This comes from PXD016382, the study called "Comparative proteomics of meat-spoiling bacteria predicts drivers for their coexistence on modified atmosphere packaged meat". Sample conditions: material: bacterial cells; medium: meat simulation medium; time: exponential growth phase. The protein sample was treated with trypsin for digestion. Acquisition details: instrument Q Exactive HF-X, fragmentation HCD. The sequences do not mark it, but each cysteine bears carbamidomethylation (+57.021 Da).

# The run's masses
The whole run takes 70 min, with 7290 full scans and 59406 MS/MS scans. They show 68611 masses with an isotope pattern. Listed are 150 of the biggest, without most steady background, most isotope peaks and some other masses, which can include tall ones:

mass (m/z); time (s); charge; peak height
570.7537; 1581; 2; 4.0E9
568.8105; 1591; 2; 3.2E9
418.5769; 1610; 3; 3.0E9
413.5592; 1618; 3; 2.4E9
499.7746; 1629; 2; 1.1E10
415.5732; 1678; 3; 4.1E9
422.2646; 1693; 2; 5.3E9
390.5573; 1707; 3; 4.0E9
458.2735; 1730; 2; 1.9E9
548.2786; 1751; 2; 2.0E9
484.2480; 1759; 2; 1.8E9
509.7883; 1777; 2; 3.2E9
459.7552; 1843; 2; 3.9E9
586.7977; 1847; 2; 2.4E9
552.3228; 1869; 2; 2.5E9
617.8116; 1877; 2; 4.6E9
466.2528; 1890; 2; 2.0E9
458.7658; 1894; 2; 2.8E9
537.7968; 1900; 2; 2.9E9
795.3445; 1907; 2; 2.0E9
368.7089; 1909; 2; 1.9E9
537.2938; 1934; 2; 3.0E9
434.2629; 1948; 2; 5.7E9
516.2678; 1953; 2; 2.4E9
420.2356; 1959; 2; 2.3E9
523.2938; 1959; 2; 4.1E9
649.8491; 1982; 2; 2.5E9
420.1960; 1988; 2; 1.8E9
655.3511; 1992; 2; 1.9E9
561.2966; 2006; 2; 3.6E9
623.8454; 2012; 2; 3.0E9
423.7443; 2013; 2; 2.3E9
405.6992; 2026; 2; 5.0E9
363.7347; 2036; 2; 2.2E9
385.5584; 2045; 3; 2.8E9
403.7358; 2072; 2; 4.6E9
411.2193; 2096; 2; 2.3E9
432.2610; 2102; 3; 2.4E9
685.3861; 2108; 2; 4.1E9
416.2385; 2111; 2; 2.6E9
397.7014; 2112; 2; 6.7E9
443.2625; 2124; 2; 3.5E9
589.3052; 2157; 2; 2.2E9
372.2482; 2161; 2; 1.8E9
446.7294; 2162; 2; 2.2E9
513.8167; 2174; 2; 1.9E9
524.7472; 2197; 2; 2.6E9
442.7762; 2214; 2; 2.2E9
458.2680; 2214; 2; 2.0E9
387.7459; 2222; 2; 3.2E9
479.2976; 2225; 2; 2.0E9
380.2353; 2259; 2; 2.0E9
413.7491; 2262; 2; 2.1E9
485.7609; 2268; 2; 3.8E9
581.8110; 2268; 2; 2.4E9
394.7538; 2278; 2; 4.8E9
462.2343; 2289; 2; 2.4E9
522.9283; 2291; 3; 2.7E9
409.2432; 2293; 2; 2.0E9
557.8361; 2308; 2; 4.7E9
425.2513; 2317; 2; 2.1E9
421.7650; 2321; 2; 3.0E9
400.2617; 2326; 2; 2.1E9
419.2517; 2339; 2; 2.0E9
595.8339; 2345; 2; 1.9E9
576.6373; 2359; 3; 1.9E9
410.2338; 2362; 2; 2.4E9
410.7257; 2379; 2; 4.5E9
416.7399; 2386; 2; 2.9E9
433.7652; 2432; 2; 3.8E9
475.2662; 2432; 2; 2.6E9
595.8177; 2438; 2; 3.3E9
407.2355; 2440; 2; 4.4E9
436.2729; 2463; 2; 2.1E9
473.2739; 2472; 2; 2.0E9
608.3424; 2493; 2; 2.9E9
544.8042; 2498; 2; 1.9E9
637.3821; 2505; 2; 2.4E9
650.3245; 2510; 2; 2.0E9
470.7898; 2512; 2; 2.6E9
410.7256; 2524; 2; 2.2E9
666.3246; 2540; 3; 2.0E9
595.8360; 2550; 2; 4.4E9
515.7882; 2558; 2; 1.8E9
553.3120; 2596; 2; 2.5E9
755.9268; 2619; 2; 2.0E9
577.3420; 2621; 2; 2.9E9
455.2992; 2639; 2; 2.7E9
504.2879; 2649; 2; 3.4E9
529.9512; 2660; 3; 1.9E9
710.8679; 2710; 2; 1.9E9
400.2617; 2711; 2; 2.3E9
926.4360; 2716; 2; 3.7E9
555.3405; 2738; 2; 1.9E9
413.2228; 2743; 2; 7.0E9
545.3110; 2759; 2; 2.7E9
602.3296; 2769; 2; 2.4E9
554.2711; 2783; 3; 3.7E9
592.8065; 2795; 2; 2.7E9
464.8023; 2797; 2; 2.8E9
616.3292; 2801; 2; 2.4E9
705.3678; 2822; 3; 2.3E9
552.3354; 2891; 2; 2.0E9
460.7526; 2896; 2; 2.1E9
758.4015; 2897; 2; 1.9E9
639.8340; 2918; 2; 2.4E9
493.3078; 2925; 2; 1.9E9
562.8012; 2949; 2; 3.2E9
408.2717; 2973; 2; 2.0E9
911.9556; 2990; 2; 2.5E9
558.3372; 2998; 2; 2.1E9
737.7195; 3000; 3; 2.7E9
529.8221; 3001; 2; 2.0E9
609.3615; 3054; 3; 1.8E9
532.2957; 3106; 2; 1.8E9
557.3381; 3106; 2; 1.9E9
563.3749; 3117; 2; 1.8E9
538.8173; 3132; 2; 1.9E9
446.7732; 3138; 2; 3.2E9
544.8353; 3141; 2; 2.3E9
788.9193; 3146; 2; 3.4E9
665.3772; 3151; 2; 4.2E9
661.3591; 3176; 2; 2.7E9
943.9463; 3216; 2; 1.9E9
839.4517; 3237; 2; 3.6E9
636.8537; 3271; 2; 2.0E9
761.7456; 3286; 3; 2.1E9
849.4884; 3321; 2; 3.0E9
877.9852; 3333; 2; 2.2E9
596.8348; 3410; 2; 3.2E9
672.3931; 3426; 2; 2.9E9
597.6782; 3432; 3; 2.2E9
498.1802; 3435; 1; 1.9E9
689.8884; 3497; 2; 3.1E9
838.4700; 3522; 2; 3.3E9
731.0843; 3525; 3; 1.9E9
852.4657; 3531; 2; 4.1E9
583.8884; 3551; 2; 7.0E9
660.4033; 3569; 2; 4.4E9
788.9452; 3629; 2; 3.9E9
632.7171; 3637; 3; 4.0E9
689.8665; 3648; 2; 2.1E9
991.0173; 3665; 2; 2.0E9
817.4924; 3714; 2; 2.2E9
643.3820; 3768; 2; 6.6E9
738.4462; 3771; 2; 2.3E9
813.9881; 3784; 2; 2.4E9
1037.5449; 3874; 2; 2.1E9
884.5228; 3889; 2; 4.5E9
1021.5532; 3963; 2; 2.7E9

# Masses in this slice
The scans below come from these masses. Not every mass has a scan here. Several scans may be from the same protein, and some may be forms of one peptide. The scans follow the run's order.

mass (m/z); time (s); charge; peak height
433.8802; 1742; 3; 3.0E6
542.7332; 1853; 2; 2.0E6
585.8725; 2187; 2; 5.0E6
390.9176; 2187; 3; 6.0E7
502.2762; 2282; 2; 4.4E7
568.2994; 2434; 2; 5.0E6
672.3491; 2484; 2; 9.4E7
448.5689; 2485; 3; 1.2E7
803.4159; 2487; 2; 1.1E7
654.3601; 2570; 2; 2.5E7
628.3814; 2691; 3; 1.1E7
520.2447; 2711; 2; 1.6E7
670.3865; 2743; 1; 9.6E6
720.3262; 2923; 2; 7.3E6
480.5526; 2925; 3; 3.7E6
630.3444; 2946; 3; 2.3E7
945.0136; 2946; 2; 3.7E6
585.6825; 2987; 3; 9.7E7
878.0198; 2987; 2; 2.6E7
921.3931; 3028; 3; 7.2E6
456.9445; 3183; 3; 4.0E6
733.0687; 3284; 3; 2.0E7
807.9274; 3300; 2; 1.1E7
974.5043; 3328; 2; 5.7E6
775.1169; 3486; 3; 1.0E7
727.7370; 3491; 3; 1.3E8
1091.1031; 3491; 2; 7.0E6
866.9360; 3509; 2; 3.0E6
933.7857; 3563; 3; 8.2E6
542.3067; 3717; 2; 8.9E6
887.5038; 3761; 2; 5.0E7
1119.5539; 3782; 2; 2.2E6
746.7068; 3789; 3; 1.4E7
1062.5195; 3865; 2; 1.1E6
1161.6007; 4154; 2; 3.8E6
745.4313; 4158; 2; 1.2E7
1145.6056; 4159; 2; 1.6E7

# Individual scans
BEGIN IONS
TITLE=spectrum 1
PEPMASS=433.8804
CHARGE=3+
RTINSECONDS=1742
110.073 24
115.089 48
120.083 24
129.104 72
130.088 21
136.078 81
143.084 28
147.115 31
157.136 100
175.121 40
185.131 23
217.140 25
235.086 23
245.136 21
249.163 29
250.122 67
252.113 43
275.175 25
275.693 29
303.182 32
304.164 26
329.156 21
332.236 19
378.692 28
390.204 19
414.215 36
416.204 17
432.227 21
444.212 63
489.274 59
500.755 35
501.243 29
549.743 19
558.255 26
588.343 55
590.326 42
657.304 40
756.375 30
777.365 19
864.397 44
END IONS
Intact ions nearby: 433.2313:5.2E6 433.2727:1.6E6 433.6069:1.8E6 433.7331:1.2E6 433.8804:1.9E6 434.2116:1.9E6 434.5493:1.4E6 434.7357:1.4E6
Matches:
#1 ALNHSFTD[Dehydrated]EQR (about even, 45%)
#2 ALNHSFT[Dehydrated]DEQR (less likely, 35%)
#3 ALNHSFTDE[Dehydrated]QR (less likely, 5%)
Protein: Coproporphyrin III ferrochelatase (hemH, A0A2X0R689)
Annotated peaks, assuming the first:
| m/z | ion |
|---|---|
| 110.073 | H immonium |
| 120.083 | F immonium |
| 157.136 | a(2) |
| 175.121 | y(1) |
| 185.131 | b(2) |
| 303.182 | y(2) |
| 414.215 | y(3)-H2O |
| 432.227 | y(3) |
| 549.743 | y(9)-NH3++ |
| 558.255 | y(9)++ |
| 777.365 | y(6) |
| 864.397 | y(7) |

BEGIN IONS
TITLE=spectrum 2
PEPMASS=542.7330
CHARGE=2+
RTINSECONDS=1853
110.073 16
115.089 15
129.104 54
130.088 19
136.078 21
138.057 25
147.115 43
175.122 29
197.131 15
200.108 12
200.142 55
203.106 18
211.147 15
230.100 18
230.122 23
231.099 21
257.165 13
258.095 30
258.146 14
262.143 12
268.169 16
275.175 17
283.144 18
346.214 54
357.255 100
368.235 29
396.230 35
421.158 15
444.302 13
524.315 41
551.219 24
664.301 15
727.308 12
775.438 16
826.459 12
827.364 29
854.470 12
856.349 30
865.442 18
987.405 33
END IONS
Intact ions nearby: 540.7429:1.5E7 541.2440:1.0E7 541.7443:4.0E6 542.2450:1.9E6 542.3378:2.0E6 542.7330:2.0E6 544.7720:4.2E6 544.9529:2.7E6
Matches:
#1 PCYICEDK (almost certain, 99%)
Protein: Recombination protein RecR (recR, A0A1D2KF78)
Annotated peaks:
| m/z | ion |
|---|---|
| 129.104 | y(1)-H2O |
| 130.088 | y(1)-NH3 |
| 136.078 | Y immonium |
| 147.115 | y(1) |
| 230.100 | a(2) |
| 258.095 | b(2) |
| 262.143 | y(2) |
| 421.158 | b(3) |
| 551.219 | y(4) |
| 664.301 | y(5) |
| 827.364 | y(6) |
| 987.405 | y(7) |

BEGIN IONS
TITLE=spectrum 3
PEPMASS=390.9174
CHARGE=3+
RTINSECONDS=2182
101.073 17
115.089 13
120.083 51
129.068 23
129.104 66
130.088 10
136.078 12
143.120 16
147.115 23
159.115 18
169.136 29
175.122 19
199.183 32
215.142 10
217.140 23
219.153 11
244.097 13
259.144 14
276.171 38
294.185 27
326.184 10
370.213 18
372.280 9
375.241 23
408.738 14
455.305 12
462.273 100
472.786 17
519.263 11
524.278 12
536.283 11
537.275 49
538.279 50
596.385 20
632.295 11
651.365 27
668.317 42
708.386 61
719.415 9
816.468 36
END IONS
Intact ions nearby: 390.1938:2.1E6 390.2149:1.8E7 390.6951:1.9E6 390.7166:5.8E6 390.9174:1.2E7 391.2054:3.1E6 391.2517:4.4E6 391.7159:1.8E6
Matches:
#1 LIKPSGISVTR (almost certain, 99%)
Protein: Recombination protein RecR (recR, A0A1D2KF78)
Annotated peaks:
| m/z | ion |
|---|---|
| 169.136 | b(3)-H2O++ |
| 175.122 | y(1) |
| 199.183 | a(2) |
| 259.144 | y(2)-NH3 |
| 276.171 | y(2) |
| 370.213 | internal KPSG |
| 375.241 | y(3) |
| 408.738 | y(8)++ |
| 462.273 | y(4) |
| 472.786 | y(9)++ |
| 596.385 | b(6) |
| 719.415 | y(7) |
| 816.468 | y(8) |

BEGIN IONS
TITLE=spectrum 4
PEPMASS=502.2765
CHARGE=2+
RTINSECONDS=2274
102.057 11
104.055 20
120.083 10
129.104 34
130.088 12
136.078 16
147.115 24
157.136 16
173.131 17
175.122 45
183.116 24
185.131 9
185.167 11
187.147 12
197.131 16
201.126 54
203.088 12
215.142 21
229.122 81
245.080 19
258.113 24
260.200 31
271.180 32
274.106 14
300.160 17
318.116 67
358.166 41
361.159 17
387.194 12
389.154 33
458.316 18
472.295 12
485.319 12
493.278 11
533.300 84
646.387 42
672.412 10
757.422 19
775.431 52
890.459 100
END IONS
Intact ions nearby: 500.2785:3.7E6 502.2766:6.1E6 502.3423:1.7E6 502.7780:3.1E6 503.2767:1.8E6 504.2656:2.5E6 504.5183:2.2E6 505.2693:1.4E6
Matches:
#1 IDEIGSEIK (almost certain, 99%)
Protein: Coproporphyrin III ferrochelatase (hemH, A0A2X0R689)
Annotated peaks:
| m/z | ion |
|---|---|
| 102.057 | E immonium |
| 129.104 | y(1)-H2O |
| 130.088 | y(1)-NH3 |
| 147.115 | y(1) |
| 201.126 | a(2) |
| 229.122 | b(2) |
| 245.080 | internal DE |
| 260.200 | y(2) |
| 274.106 | internal GSE |
| 300.160 | internal EIG |
| 358.166 | b(3) |
| 387.194 | internal EIGS |
| 533.300 | y(5) |
| 646.387 | y(6) |
| 757.422 | y(7)-H2O |
| 775.431 | y(7) |
| 890.459 | y(8) |

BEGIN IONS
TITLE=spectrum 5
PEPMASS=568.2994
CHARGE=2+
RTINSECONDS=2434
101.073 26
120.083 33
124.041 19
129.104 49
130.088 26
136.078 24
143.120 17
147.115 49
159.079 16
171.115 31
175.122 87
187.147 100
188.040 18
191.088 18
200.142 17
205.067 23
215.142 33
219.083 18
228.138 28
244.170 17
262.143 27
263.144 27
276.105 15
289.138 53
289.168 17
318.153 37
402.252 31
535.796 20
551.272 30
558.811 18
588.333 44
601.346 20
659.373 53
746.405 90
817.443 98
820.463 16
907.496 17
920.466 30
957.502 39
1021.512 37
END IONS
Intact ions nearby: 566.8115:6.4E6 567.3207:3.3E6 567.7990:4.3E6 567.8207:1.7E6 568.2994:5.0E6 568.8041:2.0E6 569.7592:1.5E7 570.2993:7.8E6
Matches:
#1 IGM[Oxidation]ASAWINR picked at isotope +1 (almost certain, 99%)
Protein: Phosphoserine phosphatase (CNY62_07885, A0A1D2JVZ4)
Annotated peaks:
| m/z | ion |
|---|---|
| 143.120 | a(2) |
| 171.115 | b(2) |
| 175.122 | y(1) |
| 276.105 | internal GM[Oxidation]A |
| 289.168 | y(2) |
| 318.153 | b(3) |
| 402.252 | y(3) |
| 535.796 | parent-CH4SO++ |
| 588.333 | y(4) |
| 659.373 | y(5) |
| 746.405 | y(6) |
| 817.443 | y(7) |
| 957.502 | y(9)-CH4SO |
| 1021.512 | y(9) |

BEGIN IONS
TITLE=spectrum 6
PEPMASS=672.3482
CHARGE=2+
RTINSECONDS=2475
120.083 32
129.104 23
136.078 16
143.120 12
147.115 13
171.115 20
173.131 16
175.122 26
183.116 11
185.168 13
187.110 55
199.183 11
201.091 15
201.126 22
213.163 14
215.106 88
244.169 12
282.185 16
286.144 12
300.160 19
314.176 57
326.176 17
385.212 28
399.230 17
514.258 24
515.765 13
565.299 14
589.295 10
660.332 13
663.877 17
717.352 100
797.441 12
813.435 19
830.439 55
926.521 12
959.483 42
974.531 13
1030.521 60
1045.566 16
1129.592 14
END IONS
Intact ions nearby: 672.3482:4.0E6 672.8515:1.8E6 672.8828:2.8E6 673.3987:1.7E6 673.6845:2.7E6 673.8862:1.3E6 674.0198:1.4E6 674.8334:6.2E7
Matches:
#1 DVVAEIGANYHR (almost certain, 99%)
Protein: Coproporphyrin III ferrochelatase (hemH, A0A2X0R689)
Annotated peaks:
| m/z | ion |
|---|---|
| 136.078 | Y immonium |
| 143.120 | internal VA-CO |
| 171.115 | internal VA |
| 175.122 | y(1) |
| 187.110 | a(2) |
| 201.091 | internal AE |
| 215.106 | b(2) |
| 300.160 | internal VAE |
| 314.176 | b(3) |
| 385.212 | b(4) |
| 399.230 | internal VVAE |
| 514.258 | b(5) |
| 515.765 | y(9)++ |
| 565.299 | y(10)++ |
| 589.295 | y(4) |
| 660.332 | y(5) |
| 717.352 | y(6) |
| 830.439 | y(7) |
| 959.483 | y(8) |
| 1030.521 | y(9) |
| 1129.592 | y(10) |

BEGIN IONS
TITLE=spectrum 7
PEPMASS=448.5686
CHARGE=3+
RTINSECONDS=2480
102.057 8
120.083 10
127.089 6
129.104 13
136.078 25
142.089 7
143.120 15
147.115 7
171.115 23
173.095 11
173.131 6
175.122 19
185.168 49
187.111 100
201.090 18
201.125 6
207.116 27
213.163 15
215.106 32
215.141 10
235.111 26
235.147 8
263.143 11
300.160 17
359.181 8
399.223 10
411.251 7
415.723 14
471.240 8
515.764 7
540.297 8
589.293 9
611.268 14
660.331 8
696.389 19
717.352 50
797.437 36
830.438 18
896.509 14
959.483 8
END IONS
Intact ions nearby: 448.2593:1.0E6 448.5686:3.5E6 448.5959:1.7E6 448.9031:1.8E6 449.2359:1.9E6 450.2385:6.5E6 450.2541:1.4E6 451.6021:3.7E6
The same neutral mass as scan 6, in a different charge state and at about the same time. The peaks in common include that scan's b(2), y(1), y(4), y(5), y(6), y(7), y(8) and y(9)++.
Matches:
#1 DVVAEIGANYHR (almost certain, 99%)
Protein: Coproporphyrin III ferrochelatase (hemH, A0A2X0R689)
Annotated peaks:
| m/z | ion |
|---|---|
| 102.057 | E immonium |
| 136.078 | Y immonium |
| 143.120 | internal VA-CO |
| 171.115 | internal VA |
| 173.095 | internal AE-CO |
| 175.122 | y(1) |
| 187.111 | a(2) |
| 201.090 | internal AE |
| 215.106 | b(2) |
| 300.160 | internal VAE |
| 359.181 | y(6)++ |
| 415.723 | y(7)++ |
| 471.240 | y(8)-H2O++ |
| 515.764 | y(9)++ |
| 589.293 | y(4) |
| 660.331 | y(5) |
| 717.352 | y(6) |
| 830.438 | y(7) |
| 959.483 | y(8) |
Likely interfering peptide: LVAYVTGVEHVR (3+), giving b(2) 213.163, y(3) 411.251, y(4) 540.297, y(6) 696.389, y(7) 797.437, y(8) 896.509

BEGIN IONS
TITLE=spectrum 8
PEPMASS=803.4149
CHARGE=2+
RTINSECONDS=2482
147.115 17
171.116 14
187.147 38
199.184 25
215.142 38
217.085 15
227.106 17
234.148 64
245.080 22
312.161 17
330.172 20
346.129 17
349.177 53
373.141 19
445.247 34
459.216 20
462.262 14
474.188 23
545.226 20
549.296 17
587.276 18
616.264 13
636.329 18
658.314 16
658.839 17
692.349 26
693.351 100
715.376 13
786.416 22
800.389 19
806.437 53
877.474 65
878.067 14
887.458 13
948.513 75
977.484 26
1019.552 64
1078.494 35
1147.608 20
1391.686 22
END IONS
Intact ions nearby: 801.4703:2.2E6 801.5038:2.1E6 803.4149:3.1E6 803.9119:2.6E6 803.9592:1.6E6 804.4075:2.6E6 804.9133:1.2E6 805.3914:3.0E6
Matches:
#1 ITDEQAAALGSSLN[Deamidated]SK (almost certain, 99%)
Protein: Coproporphyrin III ferrochelatase (hemH, A0A2X0R689)
Annotated peaks:
| m/z | ion |
|---|---|
| 147.115 | y(1) |
| 171.116 | internal LG |
| 187.147 | a(2) |
| 215.142 | b(2) |
| 217.085 | internal TD |
| 234.148 | y(2) |
| 245.080 | internal DE |
| 312.161 | b(3)-H2O |
| 330.172 | b(3) |
| 346.129 | internal TDE |
| 349.177 | y(3) |
| 373.141 | internal DEQ |
| 459.216 | b(4) |
| 462.262 | y(4) |
| 474.188 | internal TDEQ |
| 549.296 | y(5) |
| 587.276 | b(5) |
| 636.329 | y(6) |
| 658.314 | b(6) |
| 693.351 | y(7) |
| 800.389 | b(8) |
| 806.437 | y(8) |
| 877.474 | y(9) |
| 948.513 | y(10) |
| 1019.552 | y(11) |
| 1147.608 | y(12) |
| 1391.686 | y(14) |

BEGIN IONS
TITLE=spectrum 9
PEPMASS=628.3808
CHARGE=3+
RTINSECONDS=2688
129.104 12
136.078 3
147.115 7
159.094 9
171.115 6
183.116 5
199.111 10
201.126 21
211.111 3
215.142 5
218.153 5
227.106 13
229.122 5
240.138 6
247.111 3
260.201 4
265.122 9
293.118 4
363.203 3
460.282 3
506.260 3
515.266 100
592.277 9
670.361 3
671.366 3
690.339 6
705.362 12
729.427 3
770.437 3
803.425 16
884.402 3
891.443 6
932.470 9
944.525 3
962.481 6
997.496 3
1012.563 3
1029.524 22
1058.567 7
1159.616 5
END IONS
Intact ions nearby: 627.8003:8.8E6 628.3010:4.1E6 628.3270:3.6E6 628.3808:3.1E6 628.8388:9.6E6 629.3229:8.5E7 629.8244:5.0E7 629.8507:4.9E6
Matches:
#1 KNVVVEKPIFPTAAELK (highly likely, 90%)
Protein: Gfo/Idh/MocA family oxidoreductase (BTBSAS_160018, A0A1D2KBP8)
Annotated peaks:
| m/z | ion |
|---|---|
| 147.115 | y(1) |
| 260.201 | y(2) |
| 460.282 | y(4) |
| 729.427 | y(7) |

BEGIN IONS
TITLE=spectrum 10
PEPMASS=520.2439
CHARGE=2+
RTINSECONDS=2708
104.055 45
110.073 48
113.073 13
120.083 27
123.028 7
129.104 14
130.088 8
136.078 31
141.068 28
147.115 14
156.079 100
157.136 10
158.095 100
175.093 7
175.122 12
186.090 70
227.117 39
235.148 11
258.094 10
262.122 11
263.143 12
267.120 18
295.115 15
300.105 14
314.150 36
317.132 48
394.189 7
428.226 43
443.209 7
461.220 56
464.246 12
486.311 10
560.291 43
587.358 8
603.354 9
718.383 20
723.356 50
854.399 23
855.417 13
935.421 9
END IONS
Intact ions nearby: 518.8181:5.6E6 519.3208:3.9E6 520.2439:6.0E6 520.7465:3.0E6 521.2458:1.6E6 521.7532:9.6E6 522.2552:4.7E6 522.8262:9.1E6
Matches:
#1 NAMYVFSAH (almost certain, 99%)
Protein: Coproporphyrin III ferrochelatase (hemH, A0A2X0R689)
Annotated peaks:
| m/z | ion |
|---|---|
| 104.055 | M immonium |
| 110.073 | H immonium |
| 120.083 | F immonium |
| 136.078 | Y immonium |
| 156.079 | y(1) |
| 158.095 | a(2) |
| 186.090 | b(2) |
| 227.117 | y(2) |
| 235.148 | internal YV-CO |
| 263.143 | internal YV |
| 267.120 | internal MY-CO |
| 295.115 | internal MY |
| 300.105 | b(3)-NH3 |
| 314.150 | y(3) |
| 317.132 | b(3) |
| 443.209 | y(4)-H2O |
| 461.220 | y(4) |
| 560.291 | y(5) |
| 723.356 | y(6) |
| 854.399 | y(7) |

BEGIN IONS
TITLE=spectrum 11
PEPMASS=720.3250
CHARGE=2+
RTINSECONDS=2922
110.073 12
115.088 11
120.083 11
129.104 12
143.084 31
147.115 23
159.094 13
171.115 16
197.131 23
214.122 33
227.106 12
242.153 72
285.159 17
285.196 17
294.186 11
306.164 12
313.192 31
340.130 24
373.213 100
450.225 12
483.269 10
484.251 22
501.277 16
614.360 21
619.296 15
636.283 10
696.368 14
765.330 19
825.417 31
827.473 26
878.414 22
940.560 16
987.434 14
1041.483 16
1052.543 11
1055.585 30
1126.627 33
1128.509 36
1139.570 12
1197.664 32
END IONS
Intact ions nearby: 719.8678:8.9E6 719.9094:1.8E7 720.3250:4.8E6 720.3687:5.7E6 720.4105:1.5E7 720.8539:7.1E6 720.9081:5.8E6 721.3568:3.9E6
Matches:
#1 SDHLDDYNWFK (highly likely, 90%)
Protein: Putative lipoprotein (yerH, A0A1D2KNC1)
Annotated peaks:
| m/z | ion |
|---|---|
| 110.073 | H immonium |
| 120.083 | F immonium |
| 129.104 | y(1)-H2O |
| 147.115 | y(1) |
| 159.094 | W immonium |
| 294.186 | y(2) |
| 340.130 | b(3) |
| 619.296 | y(9)++ |
| 987.434 | y(7) |
Likely interfering peptide: AAVAADLNVLQPEK (2+), giving b(2) 143.084, b(3) 242.153, b(4) 313.192, y(3) 373.213, y(4) 501.277, y(5) 614.360, y(7) 827.473, y(8) 940.560, y(9) 1055.585, y(10) 1126.627, y(11) 1197.664

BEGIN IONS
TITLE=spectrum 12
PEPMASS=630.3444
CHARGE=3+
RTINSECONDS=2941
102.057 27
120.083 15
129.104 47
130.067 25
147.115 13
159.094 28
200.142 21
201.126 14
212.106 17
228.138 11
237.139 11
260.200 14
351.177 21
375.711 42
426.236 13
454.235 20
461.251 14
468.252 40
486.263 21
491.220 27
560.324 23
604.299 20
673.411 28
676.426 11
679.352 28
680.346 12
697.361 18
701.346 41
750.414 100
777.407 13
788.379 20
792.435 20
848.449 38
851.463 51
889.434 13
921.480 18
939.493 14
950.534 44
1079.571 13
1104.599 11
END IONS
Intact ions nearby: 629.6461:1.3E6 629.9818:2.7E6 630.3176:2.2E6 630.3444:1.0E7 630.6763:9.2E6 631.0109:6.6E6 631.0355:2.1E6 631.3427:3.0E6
Matches:
#1 EDKIPNLEVTPTYEIK (almost certain, 99%)
Protein: Phosphoserine phosphatase (CNY62_07885, A0A1D2JVZ4)
Annotated peaks:
| m/z | ion |
|---|---|
| 102.057 | a(1) |
| 129.104 | y(1)-H2O |
| 147.115 | y(1) |
| 200.142 | internal NL-CO |
| 201.126 | internal VT |
| 212.106 | internal PN |
| 228.138 | internal NL |
| 260.200 | y(2) |
| 375.711 | y(6)++ |
| 426.236 | y(7)++ |
| 454.235 | internal PNLE |
| 468.252 | b(4)-H2O |
| 486.263 | b(4) |
| 491.220 | internal PTYE |
| 679.352 | b(6)-H2O |
| 697.361 | b(6) |
| 750.414 | y(6) |
| 792.435 | b(7)-H2O |
| 851.463 | y(7) |
| 921.480 | b(8)-H2O |
| 939.493 | b(8) |
| 950.534 | y(8) |
| 1079.571 | y(9) |

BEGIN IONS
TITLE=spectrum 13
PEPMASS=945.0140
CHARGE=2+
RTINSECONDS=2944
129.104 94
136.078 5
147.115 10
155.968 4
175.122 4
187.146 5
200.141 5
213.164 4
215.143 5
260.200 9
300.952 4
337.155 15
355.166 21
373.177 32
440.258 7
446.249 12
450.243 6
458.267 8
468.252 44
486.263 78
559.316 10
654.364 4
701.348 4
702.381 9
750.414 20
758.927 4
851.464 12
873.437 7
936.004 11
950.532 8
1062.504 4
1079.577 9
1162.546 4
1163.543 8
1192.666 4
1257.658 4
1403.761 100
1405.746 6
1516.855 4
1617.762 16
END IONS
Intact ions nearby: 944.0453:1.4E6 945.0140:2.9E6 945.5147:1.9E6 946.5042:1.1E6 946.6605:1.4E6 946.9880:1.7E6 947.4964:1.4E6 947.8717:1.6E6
Same neutral mass as scan 12, in a different charge state and at about the same time. Recurring here: that scan's b(4), y(1), y(2), y(6), y(7), y(8) and y(9).
Matches:
#1 EDKIPNLEVTPTYEIK (almost certain, 99%)
Protein: Phosphoserine phosphatase (CNY62_07885, A0A1D2JVZ4)
Annotated peaks:
| m/z | ion |
|---|---|
| 129.104 | y(1)-H2O |
| 136.078 | Y immonium |
| 147.115 | y(1) |
| 260.200 | y(2) |
| 355.166 | b(3)-H2O |
| 373.177 | b(3) |
| 458.267 | a(4) |
| 468.252 | b(4)-H2O |
| 486.263 | b(4) |
| 702.381 | y(12)++ |
| 750.414 | y(6) |
| 758.927 | y(13)++ |
| 851.464 | y(7) |
| 936.004 | parent-H2O++ |
| 950.532 | y(8) |
| 1079.577 | y(9) |
| 1192.666 | y(10) |
| 1403.761 | y(12) |
| 1516.855 | y(13) |

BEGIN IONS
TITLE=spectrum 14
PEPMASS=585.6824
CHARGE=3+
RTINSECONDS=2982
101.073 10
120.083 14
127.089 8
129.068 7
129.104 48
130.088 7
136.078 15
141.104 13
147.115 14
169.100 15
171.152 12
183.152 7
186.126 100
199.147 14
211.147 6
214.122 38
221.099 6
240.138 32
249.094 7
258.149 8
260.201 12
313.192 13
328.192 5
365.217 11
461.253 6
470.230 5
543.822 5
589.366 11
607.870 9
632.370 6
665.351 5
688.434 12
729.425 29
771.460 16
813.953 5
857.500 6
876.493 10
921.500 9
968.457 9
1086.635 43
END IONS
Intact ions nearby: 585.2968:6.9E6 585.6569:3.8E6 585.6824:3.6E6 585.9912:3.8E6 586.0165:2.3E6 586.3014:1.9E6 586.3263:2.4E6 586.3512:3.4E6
Compared with scan 9, the neutral mass is about 128.10 Da lighter. Shared peaks include scan 9's y(1), y(2) and y(7).
Matches:
#1 NVVVEKPIFPTAAELK (almost certain, 99%)
Protein: Gfo/Idh/MocA family oxidoreductase (BTBSAS_160018, A0A1D2KBP8)
Annotated peaks:
| m/z | ion |
|---|---|
| 120.083 | F immonium |
| 129.104 | y(1)-H2O |
| 130.088 | y(1)-NH3 |
| 147.115 | y(1) |
| 171.152 | internal VV-CO |
| 183.152 | internal PI-CO |
| 186.126 | a(2) |
| 199.147 | internal VV |
| 211.147 | internal PI |
| 214.122 | b(2) |
| 240.138 | internal EK-H2O |
| 258.149 | internal EK |
| 260.201 | y(2) |
| 313.192 | b(3) |
| 328.192 | internal VVE |
| 365.217 | y(7)++ |
| 470.230 | internal PTAAE |
| 543.822 | y(10)++ |
| 607.870 | y(11)++ |
| 632.370 | y(6) |
| 729.425 | y(7) |
| 771.460 | y(14)++ |
| 876.493 | y(8) |
| 1086.635 | y(10) |

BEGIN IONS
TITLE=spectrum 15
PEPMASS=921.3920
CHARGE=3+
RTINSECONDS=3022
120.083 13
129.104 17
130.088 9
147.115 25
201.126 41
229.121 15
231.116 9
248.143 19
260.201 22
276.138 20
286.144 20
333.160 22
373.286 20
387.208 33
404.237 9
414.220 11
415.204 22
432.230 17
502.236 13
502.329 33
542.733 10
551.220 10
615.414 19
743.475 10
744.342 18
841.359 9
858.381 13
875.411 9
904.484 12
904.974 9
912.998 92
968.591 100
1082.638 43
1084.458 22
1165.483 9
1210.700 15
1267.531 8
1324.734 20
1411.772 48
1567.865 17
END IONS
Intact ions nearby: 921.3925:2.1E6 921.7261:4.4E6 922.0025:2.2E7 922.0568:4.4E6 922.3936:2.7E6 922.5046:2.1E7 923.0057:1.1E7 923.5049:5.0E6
Matches:
#1 DLGFCSVCGHITDTDPCYICEDK (highly likely, 90%)
Protein: Recombination protein RecR (recR, A0A1D2KF78)
Annotated peaks:
| m/z | ion |
|---|---|
| 120.083 | F immonium |
| 129.104 | y(1)-H2O |
| 130.088 | y(1)-NH3 |
| 147.115 | y(1) |
| 201.126 | a(2) |
| 229.121 | b(2) |
| 286.144 | b(3) |
| 415.204 | b(4)-H2O |
| 542.733 | y(8)++ |
| 551.220 | y(4) |
| 1084.458 | y(8) |
| 1165.483 | y(19)++ |
| 1267.531 | y(21)++ |
Likely interfering peptide: QFGVSNQNPQQIELLK (2+), giving y(2) 260.201, b(2) 276.138, b(3) 333.160, y(3) 373.286, b(4) 432.230, y(4) 502.329, y(5) 615.414, y(6) 743.475, b(8) 875.411, y(8) 968.591, y(9) 1082.638, y(10) 1210.700, y(11) 1324.734, y(12) 1411.772, y(14) 1567.865

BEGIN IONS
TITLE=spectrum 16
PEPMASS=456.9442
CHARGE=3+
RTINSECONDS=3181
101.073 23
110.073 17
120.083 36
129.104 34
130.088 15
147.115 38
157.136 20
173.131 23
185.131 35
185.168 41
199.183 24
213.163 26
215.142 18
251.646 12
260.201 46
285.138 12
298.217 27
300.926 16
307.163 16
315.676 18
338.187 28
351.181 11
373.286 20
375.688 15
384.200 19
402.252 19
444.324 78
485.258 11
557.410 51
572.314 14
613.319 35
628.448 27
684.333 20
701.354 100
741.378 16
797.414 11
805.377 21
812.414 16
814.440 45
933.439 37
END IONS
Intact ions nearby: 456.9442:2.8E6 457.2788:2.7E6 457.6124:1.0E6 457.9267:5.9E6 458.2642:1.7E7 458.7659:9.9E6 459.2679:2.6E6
Matches:
#1 SIHFQQAIALLK (almost certain, 99%)
Protein: Gfo/Idh/MocA family oxidoreductase (BTBSAS_160018, A0A1D2KBP8)
Annotated peaks:
| m/z | ion |
|---|---|
| 101.073 | Q immonium |
| 110.073 | H immonium |
| 120.083 | F immonium |
| 129.104 | y(1)-H2O |
| 130.088 | y(1)-NH3 |
| 147.115 | y(1) |
| 157.136 | internal AI-CO |
| 173.131 | a(2) |
| 185.131 | internal AI |
| 260.201 | y(2) |
| 285.138 | internal HF |
| 298.217 | internal IAL |
| 307.163 | b(5)++ |
| 338.187 | b(3) |
| 373.286 | y(3) |
| 444.324 | y(4) |
| 485.258 | b(4) |
| 557.410 | y(5) |
| 613.319 | b(5) |
| 628.448 | y(6) |
| 741.378 | b(6) |
| 812.414 | b(7) |

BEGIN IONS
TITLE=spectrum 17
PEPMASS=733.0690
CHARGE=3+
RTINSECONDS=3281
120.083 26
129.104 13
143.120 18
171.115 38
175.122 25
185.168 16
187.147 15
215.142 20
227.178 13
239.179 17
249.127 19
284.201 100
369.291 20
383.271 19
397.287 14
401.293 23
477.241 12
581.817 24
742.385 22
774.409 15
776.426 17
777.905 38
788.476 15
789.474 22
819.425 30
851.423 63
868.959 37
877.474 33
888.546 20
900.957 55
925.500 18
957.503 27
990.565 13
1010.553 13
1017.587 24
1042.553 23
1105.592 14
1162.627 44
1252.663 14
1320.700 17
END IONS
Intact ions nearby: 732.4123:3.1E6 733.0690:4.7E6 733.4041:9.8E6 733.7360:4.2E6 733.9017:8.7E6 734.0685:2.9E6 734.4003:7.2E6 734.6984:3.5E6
Matches:
#1 IGLLVM[Oxidation]AYGTPYKEEDILR (almost certain, 99%)
Protein: Coproporphyrin III ferrochelatase (hemH, A0A2X0R689)
Annotated peaks:
| m/z | ion |
|---|---|
| 143.120 | a(2) |
| 171.115 | b(2) |
| 175.122 | y(1) |
| 227.178 | internal LL |
| 284.201 | b(3) |
| 369.291 | a(4) |
| 383.271 | internal GLLV |
| 397.287 | b(4) |
| 401.293 | y(3) |
| 581.817 | y(9)++ |
| 742.385 | y(12)++ |
| 774.409 | y(6) |
| 777.905 | y(13)++ |
| 819.425 | y(14)-CH4SO++ |
| 851.423 | y(14)++ |
| 868.959 | y(15)-CH4SO++ |
| 900.957 | y(15)++ |
| 925.500 | y(16)-CH4SO++ |
| 957.503 | y(16)++ |
| 1010.553 | y(18)-CH4SO++ |
| 1042.553 | y(18)++ |
| 1162.627 | y(9) |
| 1320.700 | y(11) |
Likely interfering peptide: LTFDLTTDGSIGVK (2+), giving b(2) 215.142, b(4) 477.241, y(8) 776.426, y(9) 877.474, y(10) 990.565, y(11) 1105.592, y(12) 1252.663

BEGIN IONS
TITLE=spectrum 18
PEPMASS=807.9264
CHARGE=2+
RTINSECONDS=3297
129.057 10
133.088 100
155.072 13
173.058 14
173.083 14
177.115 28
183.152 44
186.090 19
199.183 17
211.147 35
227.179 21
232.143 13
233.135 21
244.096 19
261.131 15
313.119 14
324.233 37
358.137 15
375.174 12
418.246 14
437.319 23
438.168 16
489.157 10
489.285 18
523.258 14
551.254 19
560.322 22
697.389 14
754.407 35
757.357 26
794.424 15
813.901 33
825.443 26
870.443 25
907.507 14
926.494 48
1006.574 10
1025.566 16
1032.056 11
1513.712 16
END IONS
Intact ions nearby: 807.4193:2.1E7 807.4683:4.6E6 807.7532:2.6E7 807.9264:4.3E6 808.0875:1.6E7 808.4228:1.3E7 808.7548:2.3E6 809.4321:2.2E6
Matches:
#1 M[Oxidation]INYAVIGTSMITGK (highly likely, 90%)
Protein: Gfo/Idh/MocA family oxidoreductase (BTBSAS_160018, A0A1D2KBP8)
Annotated peaks:
| m/z | ion |
|---|---|
| 233.135 | a(2) |
| 261.131 | b(2) |
| 358.137 | b(3)-NH3 |
| 375.174 | b(3) |
| 907.507 | y(9) |
| 1006.574 | y(10) |

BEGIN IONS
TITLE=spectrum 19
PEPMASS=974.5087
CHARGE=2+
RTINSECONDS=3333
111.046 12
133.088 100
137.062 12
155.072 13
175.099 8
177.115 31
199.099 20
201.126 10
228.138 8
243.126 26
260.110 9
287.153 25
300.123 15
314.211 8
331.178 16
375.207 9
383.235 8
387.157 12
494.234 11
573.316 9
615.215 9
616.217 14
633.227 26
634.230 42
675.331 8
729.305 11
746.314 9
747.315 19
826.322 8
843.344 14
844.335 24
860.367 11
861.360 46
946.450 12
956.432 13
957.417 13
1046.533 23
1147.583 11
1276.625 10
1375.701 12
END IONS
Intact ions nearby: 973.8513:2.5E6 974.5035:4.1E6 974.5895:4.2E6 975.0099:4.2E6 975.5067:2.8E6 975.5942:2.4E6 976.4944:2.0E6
Matches:
#1 SLICVVETPQDVIAM[Oxidation]EK (highly likely, 90%)
Protein: Recombination protein RecR (recR, A0A1D2KF78)
Annotated peaks:
| m/z | ion |
|---|---|
| 201.126 | b(2) |
| 314.211 | b(3) |
| 494.234 | y(4) |
| 573.316 | b(5) |
| 1046.533 | y(9) |
| 1147.583 | y(10) |
| 1276.625 | y(11) |
| 1375.701 | y(12) |

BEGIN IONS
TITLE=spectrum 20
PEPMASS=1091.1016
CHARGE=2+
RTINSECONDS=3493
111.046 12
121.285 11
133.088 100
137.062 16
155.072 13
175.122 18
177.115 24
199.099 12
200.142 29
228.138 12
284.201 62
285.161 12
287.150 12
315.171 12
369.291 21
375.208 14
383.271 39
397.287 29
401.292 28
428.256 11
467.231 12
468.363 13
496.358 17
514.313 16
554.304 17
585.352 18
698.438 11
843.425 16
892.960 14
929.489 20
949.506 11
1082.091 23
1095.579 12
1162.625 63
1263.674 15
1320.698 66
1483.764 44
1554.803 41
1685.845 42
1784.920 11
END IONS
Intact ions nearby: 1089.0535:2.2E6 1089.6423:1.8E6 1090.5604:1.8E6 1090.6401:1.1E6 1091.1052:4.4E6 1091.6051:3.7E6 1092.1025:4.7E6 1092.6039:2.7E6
Compared with scan 17, this peptide measures about 16.00 Da lighter. Shared peaks include scan 17's b(3), b(4), y(1), y(3), y(9) and y(11). Moved by the same mass, divided by the ion's charge: that scan's y(14)++ to 843.425, y(15)++ to 892.960, y(16)++ to 949.506.
Matches:
#1 IGLLVMAYGTPYKEEDILR (almost certain, 99%)
Protein: Coproporphyrin III ferrochelatase (hemH, A0A2X0R689)
Annotated peaks:
| m/z | ion |
|---|---|
| 175.122 | y(1) |
| 284.201 | b(3) |
| 369.291 | a(4) |
| 383.271 | internal GLLV |
| 397.287 | b(4) |
| 401.292 | y(3) |
| 468.363 | a(5) |
| 496.358 | b(5) |
| 698.438 | b(7) |
| 843.425 | y(14)++ |
| 892.960 | y(15)++ |
| 949.506 | y(16)++ |
| 1082.091 | parent-H2O++ |
| 1162.625 | y(9) |
| 1263.674 | y(10) |
| 1320.698 | y(11) |
| 1483.764 | y(12) |
| 1554.803 | y(13) |
| 1685.845 | y(14) |
| 1784.920 | y(15) |

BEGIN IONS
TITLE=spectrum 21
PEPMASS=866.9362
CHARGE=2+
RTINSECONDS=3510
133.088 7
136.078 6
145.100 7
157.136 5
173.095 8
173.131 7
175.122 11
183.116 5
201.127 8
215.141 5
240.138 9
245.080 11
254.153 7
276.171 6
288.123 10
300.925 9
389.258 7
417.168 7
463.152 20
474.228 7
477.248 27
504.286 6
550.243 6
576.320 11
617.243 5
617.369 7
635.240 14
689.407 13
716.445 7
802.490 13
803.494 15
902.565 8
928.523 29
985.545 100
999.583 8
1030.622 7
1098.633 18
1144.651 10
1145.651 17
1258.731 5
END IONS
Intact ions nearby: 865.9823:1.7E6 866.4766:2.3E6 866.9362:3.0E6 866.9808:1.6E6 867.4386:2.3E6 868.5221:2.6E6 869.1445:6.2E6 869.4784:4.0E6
Matches:
#1 TADEW[Dioxidation]IGPDVLDLTR (highly likely, 90%)
Protein: Coproporphyrin III ferrochelatase (hemH, A0A2X0R689)
Annotated peaks:
| m/z | ion |
|---|---|
| 145.100 | a(2) |
| 173.095 | b(2) |
| 175.122 | y(1) |
| 215.141 | internal LT |
| 245.080 | internal DE |
| 276.171 | y(2) |
| 288.123 | b(3) |
| 389.258 | y(3) |
| 417.168 | b(4) |
| 463.152 | internal DEW[Dioxidation] |
| 504.286 | y(4) |
| 617.369 | y(5) |
| 635.240 | b(5) |
| 716.445 | y(6) |
| 928.523 | y(8) |
| 985.545 | y(9) |
| 1098.633 | y(10) |

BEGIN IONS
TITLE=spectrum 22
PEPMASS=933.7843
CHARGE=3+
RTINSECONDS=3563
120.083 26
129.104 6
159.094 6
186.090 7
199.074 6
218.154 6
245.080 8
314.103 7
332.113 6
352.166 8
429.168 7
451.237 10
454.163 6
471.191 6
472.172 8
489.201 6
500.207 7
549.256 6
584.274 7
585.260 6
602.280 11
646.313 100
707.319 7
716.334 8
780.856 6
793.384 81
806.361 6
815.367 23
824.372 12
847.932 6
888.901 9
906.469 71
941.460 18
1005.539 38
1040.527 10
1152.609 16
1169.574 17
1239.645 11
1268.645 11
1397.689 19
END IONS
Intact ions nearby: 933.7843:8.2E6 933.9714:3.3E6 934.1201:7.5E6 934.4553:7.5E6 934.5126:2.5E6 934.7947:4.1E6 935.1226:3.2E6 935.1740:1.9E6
Matches:
#1 QGSSELGKWDDLDESFVLFPSDEAK (almost certain, 99%)
Protein: Putative lipoprotein (yerH, A0A1D2KNC1)
Annotated peaks:
| m/z | ion |
|---|---|
| 120.083 | F immonium |
| 129.104 | y(1)-H2O |
| 159.094 | W immonium |
| 186.090 | b(2) |
| 218.154 | y(2) |
| 245.080 | internal DE |
| 314.103 | internal DES-H2O |
| 332.113 | internal DES |
| 429.168 | internal PSDE |
| 471.191 | b(5)-H2O |
| 472.172 | b(5)-NH3 |
| 489.201 | b(5) |
| 500.207 | internal PSDEA |
| 549.256 | y(5) |
| 584.274 | b(6)-H2O |
| 585.260 | b(6)-NH3 |
| 602.280 | b(6) |
| 646.313 | y(6) |
| 716.334 | b(13)++ |
| 780.856 | b(14)++ |
| 793.384 | y(7) |
| 815.367 | b(15)-H2O++ |
| 824.372 | b(15)++ |
| 888.901 | b(16)-H2O++ |
| 906.469 | y(8) |
| 1005.539 | y(9) |
| 1152.609 | y(10) |
| 1169.574 | b(21)++ |
| 1239.645 | y(11) |
Likely interfering peptide: GNPTVEVEVFTEAGGFGR (2+), giving y(9) 941.460, y(10) 1040.527, y(12) 1268.645, y(13) 1397.689

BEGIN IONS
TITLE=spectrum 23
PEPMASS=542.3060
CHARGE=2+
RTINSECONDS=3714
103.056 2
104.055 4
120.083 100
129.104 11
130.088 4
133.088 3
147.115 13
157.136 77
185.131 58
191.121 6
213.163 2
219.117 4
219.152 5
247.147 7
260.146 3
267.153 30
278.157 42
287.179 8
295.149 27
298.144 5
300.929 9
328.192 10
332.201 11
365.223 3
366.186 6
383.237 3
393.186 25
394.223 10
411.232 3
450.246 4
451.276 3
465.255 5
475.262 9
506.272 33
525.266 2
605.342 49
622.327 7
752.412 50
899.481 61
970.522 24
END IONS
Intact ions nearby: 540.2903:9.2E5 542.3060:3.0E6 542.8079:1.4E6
Matches:
#1 LAFFVLDMK (almost certain, 99%)
Protein: Recombination protein RecR (recR, A0A1D2KF78)
Annotated peaks:
| m/z | ion |
|---|---|
| 104.055 | M immonium |
| 120.083 | F immonium |
| 129.104 | y(1)-H2O |
| 130.088 | y(1)-NH3 |
| 147.115 | y(1) |
| 157.136 | a(2) |
| 185.131 | b(2) |
| 191.121 | internal AF-CO |
| 213.163 | internal VL |
| 219.117 | internal AF |
| 219.152 | internal FV-CO |
| 247.147 | internal FV |
| 260.146 | y(2)-H2O |
| 267.153 | internal FF-CO |
| 278.157 | y(2) |
| 295.149 | internal FF |
| 328.192 | internal VLD |
| 332.201 | b(3) |
| 366.186 | internal AFF |
| 393.186 | y(3) |
| 450.246 | y(7)++ |
| 465.255 | internal AFFV |
| 475.262 | internal FVLD |
| 506.272 | y(4) |
| 605.342 | y(5) |
| 752.412 | y(6) |
| 899.481 | y(7) |
| 970.522 | y(8) |

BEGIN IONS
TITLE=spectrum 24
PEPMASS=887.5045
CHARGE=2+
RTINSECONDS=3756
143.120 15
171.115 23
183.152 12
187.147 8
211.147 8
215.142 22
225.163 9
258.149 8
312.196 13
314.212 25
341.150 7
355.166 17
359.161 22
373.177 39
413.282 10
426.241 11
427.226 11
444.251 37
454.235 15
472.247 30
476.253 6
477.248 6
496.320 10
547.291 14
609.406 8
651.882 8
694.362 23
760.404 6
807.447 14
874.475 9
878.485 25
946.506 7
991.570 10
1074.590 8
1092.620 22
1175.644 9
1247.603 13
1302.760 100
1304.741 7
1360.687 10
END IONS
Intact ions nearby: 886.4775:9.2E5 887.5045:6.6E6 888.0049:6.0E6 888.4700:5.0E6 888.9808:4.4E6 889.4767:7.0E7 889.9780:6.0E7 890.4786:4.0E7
Matches:
#1 GLSDVPITIAIFAQNSK (almost certain, 99%)
Protein: Putative lipoprotein (yerH, A0A1D2KNC1)
Annotated peaks:
| m/z | ion |
|---|---|
| 143.120 | a(2) |
| 171.115 | b(2) |
| 183.152 | internal PI-CO |
| 211.147 | internal PI |
| 258.149 | b(3) |
| 312.196 | internal PIT |
| 355.166 | b(4)-H2O |
| 373.177 | b(4) |
| 444.251 | a(5) |
| 454.235 | b(5)-H2O |
| 472.247 | b(5) |
| 476.253 | y(4) |
| 496.320 | internal PITIA |
| 547.291 | y(5) |
| 609.406 | internal PITIAI |
| 651.882 | y(12)++ |
| 694.362 | y(6) |
| 807.447 | y(7) |
| 878.485 | y(8) |
| 991.570 | y(9) |
| 1092.620 | y(10) |
| 1302.760 | y(12) |
Likely interfering peptide: TLVVIDDASVNAEISAR (2+), giving b(2) 215.142, b(3) 314.212, b(4) 413.282, y(7) 760.404, y(9) 946.506, y(12) 1247.603, y(13) 1360.687

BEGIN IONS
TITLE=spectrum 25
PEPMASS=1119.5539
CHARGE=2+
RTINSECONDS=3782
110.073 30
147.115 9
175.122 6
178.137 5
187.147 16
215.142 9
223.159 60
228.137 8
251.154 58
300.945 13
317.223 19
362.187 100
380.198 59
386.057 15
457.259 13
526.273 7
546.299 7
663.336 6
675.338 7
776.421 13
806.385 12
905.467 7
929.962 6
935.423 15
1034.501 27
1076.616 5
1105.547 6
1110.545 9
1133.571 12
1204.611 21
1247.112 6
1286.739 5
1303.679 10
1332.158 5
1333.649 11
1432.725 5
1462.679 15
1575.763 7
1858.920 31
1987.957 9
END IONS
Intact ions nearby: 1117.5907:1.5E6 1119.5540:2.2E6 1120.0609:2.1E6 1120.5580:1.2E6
Matches:
#1 HIEPWIEEAVVEMENDGIK (almost certain, 99%)
Protein: Coproporphyrin III ferrochelatase (hemH, A0A2X0R689)
Annotated peaks:
| m/z | ion |
|---|---|
| 110.073 | H immonium |
| 147.115 | y(1) |
| 223.159 | a(2) |
| 251.154 | b(2) |
| 317.223 | y(3) |
| 362.187 | b(3)-H2O |
| 380.198 | b(3) |
| 526.273 | internal IEPW |
| 546.299 | y(5) |
| 663.336 | b(5) |
| 675.338 | y(6) |
| 776.421 | b(6) |
| 806.385 | y(7) |
| 905.467 | b(7) |
| 929.962 | y(16)++ |
| 935.423 | y(8) |
| 1034.501 | b(8) |
| 1105.547 | b(9) |
| 1110.545 | parent-H2O++ |
| 1133.571 | y(10) |
| 1204.611 | b(10) |
| 1303.679 | b(11) |
| 1333.649 | y(12) |
| 1432.725 | b(12) |
| 1462.679 | y(13) |
| 1575.763 | y(14) |
| 1858.920 | y(16) |
| 1987.957 | y(17) |

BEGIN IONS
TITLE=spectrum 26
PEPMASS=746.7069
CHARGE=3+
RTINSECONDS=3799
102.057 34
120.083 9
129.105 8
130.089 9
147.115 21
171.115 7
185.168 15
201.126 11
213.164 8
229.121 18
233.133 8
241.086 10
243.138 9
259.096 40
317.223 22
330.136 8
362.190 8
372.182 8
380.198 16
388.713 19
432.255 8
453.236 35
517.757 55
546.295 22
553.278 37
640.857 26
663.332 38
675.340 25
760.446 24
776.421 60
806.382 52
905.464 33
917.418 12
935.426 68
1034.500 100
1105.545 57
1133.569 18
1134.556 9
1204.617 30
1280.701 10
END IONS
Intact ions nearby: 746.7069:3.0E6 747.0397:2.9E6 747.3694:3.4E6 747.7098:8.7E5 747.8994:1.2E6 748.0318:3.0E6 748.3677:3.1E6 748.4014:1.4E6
Same neutral mass as scan 25, in a different charge state and at about the same time. Recurring here: that scan's b(10), y(1), y(3), y(5), y(6), y(7), y(8) and y(10).
Matches:
#1 HIEPWIEEAVVEMENDGIK (almost certain, 99%)
Protein: Coproporphyrin III ferrochelatase (hemH, A0A2X0R689)
Annotated peaks:
| m/z | ion |
|---|---|
| 102.057 | E immonium |
| 129.105 | y(1)-H2O |
| 130.089 | y(1)-NH3 |
| 147.115 | y(1) |
| 171.115 | internal AV |
| 201.126 | internal VE-CO |
| 229.121 | internal VE |
| 241.086 | internal EE-H2O |
| 243.138 | internal IE |
| 259.096 | internal EE |
| 317.223 | y(3) |
| 330.136 | internal EEA |
| 362.190 | b(3)-H2O |
| 372.182 | internal IEE |
| 380.198 | b(3) |
| 388.713 | b(6)++ |
| 432.255 | y(4) |
| 453.236 | b(7)++ |
| 517.757 | b(8)++ |
| 546.295 | y(5) |
| 553.278 | b(9)++ |
| 663.332 | b(5) |
| 675.340 | y(6) |
| 776.421 | b(6) |
| 806.382 | y(7) |
| 905.464 | b(7) |
| 917.418 | y(8)-H2O |
| 935.426 | y(8) |
| 1034.500 | b(8) |
| 1105.545 | b(9) |
| 1133.569 | y(10) |
| 1204.617 | b(10) |

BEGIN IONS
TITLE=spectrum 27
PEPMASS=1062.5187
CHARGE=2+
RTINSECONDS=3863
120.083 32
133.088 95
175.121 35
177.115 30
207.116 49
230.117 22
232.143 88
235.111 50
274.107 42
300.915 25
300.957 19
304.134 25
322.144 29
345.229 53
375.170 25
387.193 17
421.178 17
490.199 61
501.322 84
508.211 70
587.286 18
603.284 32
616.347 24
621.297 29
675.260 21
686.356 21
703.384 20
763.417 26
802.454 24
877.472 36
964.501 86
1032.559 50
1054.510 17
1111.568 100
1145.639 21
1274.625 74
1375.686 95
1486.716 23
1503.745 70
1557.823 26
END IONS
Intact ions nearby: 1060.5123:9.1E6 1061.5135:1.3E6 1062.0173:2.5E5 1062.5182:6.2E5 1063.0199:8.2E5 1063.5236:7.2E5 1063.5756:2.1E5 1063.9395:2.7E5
Matches:
#1 SFSADIQTYFSNFN[Deamidated]GVIGR (almost certain, 99%)
Protein: Putative lipoprotein (yerH, A0A1D2KNC1)
Annotated peaks:
| m/z | ion |
|---|---|
| 120.083 | F immonium |
| 175.121 | y(1) |
| 207.116 | a(2) |
| 230.117 | internal QT |
| 232.143 | y(2) |
| 235.111 | b(2) |
| 274.107 | internal SAD |
| 304.134 | b(3)-H2O |
| 322.144 | b(3) |
| 345.229 | y(3) |
| 375.170 | b(4)-H2O |
| 387.193 | internal SADI |
| 421.178 | internal FSAD |
| 490.199 | b(5)-H2O |
| 501.322 | y(5) |
| 508.211 | b(5) |
| 603.284 | b(6)-H2O |
| 616.347 | y(6) |
| 621.297 | b(6) |
| 763.417 | y(7) |
| 877.472 | y(8) |
| 964.501 | y(9) |
| 1111.568 | y(10) |
| 1274.625 | y(11) |
| 1375.686 | y(12) |
| 1486.716 | y(13)-NH3 |
| 1503.745 | y(13) |

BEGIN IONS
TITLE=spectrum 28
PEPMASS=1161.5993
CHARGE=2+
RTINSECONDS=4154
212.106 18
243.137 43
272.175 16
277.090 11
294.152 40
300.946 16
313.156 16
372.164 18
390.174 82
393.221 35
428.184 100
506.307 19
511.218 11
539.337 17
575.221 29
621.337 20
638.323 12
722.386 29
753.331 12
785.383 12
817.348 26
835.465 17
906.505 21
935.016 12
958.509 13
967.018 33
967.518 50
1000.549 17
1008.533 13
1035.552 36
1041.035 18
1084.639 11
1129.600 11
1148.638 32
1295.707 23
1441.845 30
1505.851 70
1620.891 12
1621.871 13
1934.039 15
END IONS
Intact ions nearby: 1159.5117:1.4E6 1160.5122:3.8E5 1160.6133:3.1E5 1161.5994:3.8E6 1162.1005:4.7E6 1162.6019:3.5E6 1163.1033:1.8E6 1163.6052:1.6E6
Matches:
#1 LEM[Oxidation]PNTDPLFIEALTDIVM[Oxidation]K (almost certain, 99%)
Protein: Coproporphyrin III ferrochelatase (hemH, A0A2X0R689)
Annotated peaks:
| m/z | ion |
|---|---|
| 212.106 | internal PN |
| 243.137 | b(2) |
| 277.090 | internal EM[Oxidation] |
| 294.152 | y(2) |
| 313.156 | internal PNT |
| 372.164 | b(3)-H2O |
| 390.174 | b(3) |
| 393.221 | y(3) |
| 428.184 | internal PNTD |
| 506.307 | y(4) |
| 621.337 | y(5) |
| 638.323 | b(6)-CH4SO |
| 722.386 | y(6) |
| 817.348 | b(7) |
| 835.465 | y(7) |
| 906.505 | y(8) |
| 935.016 | y(17)-CH4SO++ |
| 958.509 | y(17)-NH3++ |
| 967.018 | y(17)++ |
| 967.518 | y(17)++ iso1 |
| 1035.552 | y(9) |
| 1084.639 | y(10)-CH4SO |
| 1129.600 | parent-CH4SO++ |
| 1148.638 | y(10) |
| 1295.707 | y(11) |
| 1441.845 | y(13)-CH4SO |
| 1505.851 | y(13) |

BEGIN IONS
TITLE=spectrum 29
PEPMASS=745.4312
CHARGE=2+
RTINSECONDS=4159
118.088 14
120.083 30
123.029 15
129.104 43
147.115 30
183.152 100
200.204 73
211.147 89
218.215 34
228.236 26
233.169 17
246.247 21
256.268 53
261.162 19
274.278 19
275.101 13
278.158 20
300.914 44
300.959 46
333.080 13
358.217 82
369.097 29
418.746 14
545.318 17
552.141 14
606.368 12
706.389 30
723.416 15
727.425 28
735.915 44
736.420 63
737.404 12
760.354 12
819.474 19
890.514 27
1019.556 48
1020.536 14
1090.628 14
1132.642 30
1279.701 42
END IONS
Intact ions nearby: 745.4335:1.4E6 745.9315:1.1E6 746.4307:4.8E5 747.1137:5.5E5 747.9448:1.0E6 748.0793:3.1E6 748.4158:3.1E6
Matches:
#1 PLFIEALTDIVMK (almost certain, 99%)
Protein: Coproporphyrin III ferrochelatase (hemH, A0A2X0R689)
Annotated peaks:
| m/z | ion |
|---|---|
| 120.083 | F immonium |
| 129.104 | y(1)-H2O |
| 147.115 | y(1) |
| 183.152 | a(2) |
| 211.147 | b(2) |
| 233.169 | internal LF-CO |
| 261.162 | internal LF |
| 278.158 | y(2) |
| 358.217 | b(3) |
| 706.389 | y(6) |
| 736.420 | parent-H2O++ |
| 819.474 | y(7) |
| 890.514 | y(8) |
| 1019.556 | y(9) |
| 1132.642 | y(10) |
| 1279.701 | y(11) |

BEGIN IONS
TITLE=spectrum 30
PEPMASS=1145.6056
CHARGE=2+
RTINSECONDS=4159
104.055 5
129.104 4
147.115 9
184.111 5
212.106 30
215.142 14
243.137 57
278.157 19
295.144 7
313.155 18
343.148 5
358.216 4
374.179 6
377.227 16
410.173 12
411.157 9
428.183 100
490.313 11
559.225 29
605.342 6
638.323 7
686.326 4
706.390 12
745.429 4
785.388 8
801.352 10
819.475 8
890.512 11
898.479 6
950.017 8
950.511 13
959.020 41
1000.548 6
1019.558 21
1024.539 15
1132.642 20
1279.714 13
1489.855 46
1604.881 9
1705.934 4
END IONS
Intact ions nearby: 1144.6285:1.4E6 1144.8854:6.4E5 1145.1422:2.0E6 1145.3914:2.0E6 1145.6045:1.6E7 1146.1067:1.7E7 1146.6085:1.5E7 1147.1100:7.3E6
Against scan 29, the neutral mass is about 800.35 Da heavier. Shared peaks include scan 29's y(1), y(2), y(6), y(7), y(8), y(9), y(10) and y(11).
Matches:
#1 LEMPNTDPLFIEALTDIVMK (almost certain, 99%)
Protein: Coproporphyrin III ferrochelatase (hemH, A0A2X0R689)
Annotated peaks:
| m/z | ion |
|---|---|
| 104.055 | M immonium |
| 129.104 | y(1)-H2O |
| 147.115 | y(1) |
| 184.111 | internal PN-CO |
| 212.106 | internal PN |
| 215.142 | a(2) |
| 243.137 | b(2) |
| 278.157 | y(2) |
| 295.144 | internal PNT-H2O |
| 313.155 | internal PNT |
| 343.148 | internal MPN |
| 358.216 | internal PLF |
| 374.179 | b(3) |
| 377.227 | y(3) |
| 428.183 | internal PNTD |
| 490.313 | y(4) |
| 605.342 | y(5) |
| 638.323 | internal PNTDPL |
| 686.326 | b(6) |
| 706.390 | y(6) |
| 745.429 | y(13)++ |
| 801.352 | b(7) |
| 819.475 | y(7) |
| 890.512 | y(8) |
| 950.017 | y(17)-H2O++ |
| 950.511 | y(17)-NH3++ |
| 959.020 | y(17)++ |
| 1019.558 | y(9) |
| 1024.539 | y(18)++ |
| 1132.642 | y(10) |
| 1279.714 | y(11) |
| 1489.855 | y(13) |
| 1604.881 | y(14) |
| 1705.934 | y(15) |

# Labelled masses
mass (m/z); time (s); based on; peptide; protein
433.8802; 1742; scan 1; ALNHSFTD[Dehydrated]EQR (site uncertain); hemH
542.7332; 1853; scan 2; PCYICEDK; recR
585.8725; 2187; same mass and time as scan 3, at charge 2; LIKPSGISVTR; recR
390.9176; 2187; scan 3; LIKPSGISVTR; recR
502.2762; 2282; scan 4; IDEIGSEIK; hemH
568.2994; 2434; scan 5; IGM[Oxidation]ASAWINR picked at isotope +1; Phosphoserine phosphatase (A0A1D2JVZ4)
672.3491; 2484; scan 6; DVVAEIGANYHR; hemH
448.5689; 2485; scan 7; DVVAEIGANYHR; hemH
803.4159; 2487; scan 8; ITDEQAAALGSSLN[Deamidated]SK; hemH
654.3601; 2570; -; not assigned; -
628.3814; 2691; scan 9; KNVVVEKPIFPTAAELK; Gfo/Idh/MocA family oxidoreductase (A0A1D2KBP8)
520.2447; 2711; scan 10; NAMYVFSAH; hemH
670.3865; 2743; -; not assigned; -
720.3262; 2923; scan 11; SDHLDDYNWFK; yerH
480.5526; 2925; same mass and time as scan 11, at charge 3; SDHLDDYNWFK; yerH
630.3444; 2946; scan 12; EDKIPNLEVTPTYEIK; Phosphoserine phosphatase (A0A1D2JVZ4)
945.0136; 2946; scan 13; EDKIPNLEVTPTYEIK; Phosphoserine phosphatase (A0A1D2JVZ4)
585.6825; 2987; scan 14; NVVVEKPIFPTAAELK; Gfo/Idh/MocA family oxidoreductase (A0A1D2KBP8)
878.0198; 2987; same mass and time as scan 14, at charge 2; NVVVEKPIFPTAAELK; Gfo/Idh/MocA family oxidoreductase (A0A1D2KBP8)
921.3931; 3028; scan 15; DLGFCSVCGHITDTDPCYICEDK; recR
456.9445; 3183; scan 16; SIHFQQAIALLK; Gfo/Idh/MocA family oxidoreductase (A0A1D2KBP8)
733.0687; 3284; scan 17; IGLLVM[Oxidation]AYGTPYKEEDILR; hemH
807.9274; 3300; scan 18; M[Oxidation]INYAVIGTSMITGK; Gfo/Idh/MocA family oxidoreductase (A0A1D2KBP8)
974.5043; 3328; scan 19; SLICVVETPQDVIAM[Oxidation]EK; recR
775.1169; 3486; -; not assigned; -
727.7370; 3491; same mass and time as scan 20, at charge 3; IGLLVMAYGTPYKEEDILR; hemH
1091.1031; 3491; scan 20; IGLLVMAYGTPYKEEDILR; hemH
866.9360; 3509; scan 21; TADEW[Dioxidation]IGPDVLDLTR; hemH
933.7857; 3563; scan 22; QGSSELGKWDDLDESFVLFPSDEAK; yerH
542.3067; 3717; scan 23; LAFFVLDMK; recR
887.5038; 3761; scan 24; GLSDVPITIAIFAQNSK; yerH
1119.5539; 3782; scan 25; HIEPWIEEAVVEMENDGIK; hemH
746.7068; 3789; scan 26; HIEPWIEEAVVEMENDGIK; hemH
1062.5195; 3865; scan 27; SFSADIQTYFSNFN[Deamidated]GVIGR; yerH
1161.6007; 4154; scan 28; LEM[Oxidation]PNTDPLFIEALTDIVM[Oxidation]K; hemH
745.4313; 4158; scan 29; PLFIEALTDIVMK; hemH
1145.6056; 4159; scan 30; LEMPNTDPLFIEALTDIVMK; hemH

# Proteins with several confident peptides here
- Scans 1, 4, 6, 7, 8, 10, 17, 20, 21, 25, 26, 28, 29 and 30: 10 peptides of Coproporphyrin III ferrochelatase (hemH, A0A2X0R689). These scans cover residues 4-22, 57-72, 86-104, 131-139, 162-172, 174-182, 225-239 and 273-304 of its 310 residues.
- Scans 2, 3, 15, 19 and 23: 5 peptides of Recombination protein RecR (recR, A0A1D2KF78). These scans cover residues 28-36, 53-75, 80-96 and 159-169 of its 198 residues.
- Scans 5, 12 and 13: 2 peptides of Phosphoserine phosphatase (CNY62_07885, A0A1D2JVZ4). These scans cover residues 225-250 of its 262 residues.
- Scans 9, 14, 16 and 18: 4 peptides of Gfo/Idh/MocA family oxidoreductase (BTBSAS_160018, A0A1D2KBP8). These scans cover residues 1-15, 76-87 and 90-106 of its 331 residues.
- Scans 11, 22, 24 and 27: 4 peptides of Putative lipoprotein (yerH, A0A1D2KNC1). These scans cover residues 223-239 and 255-309 of its 387 residues.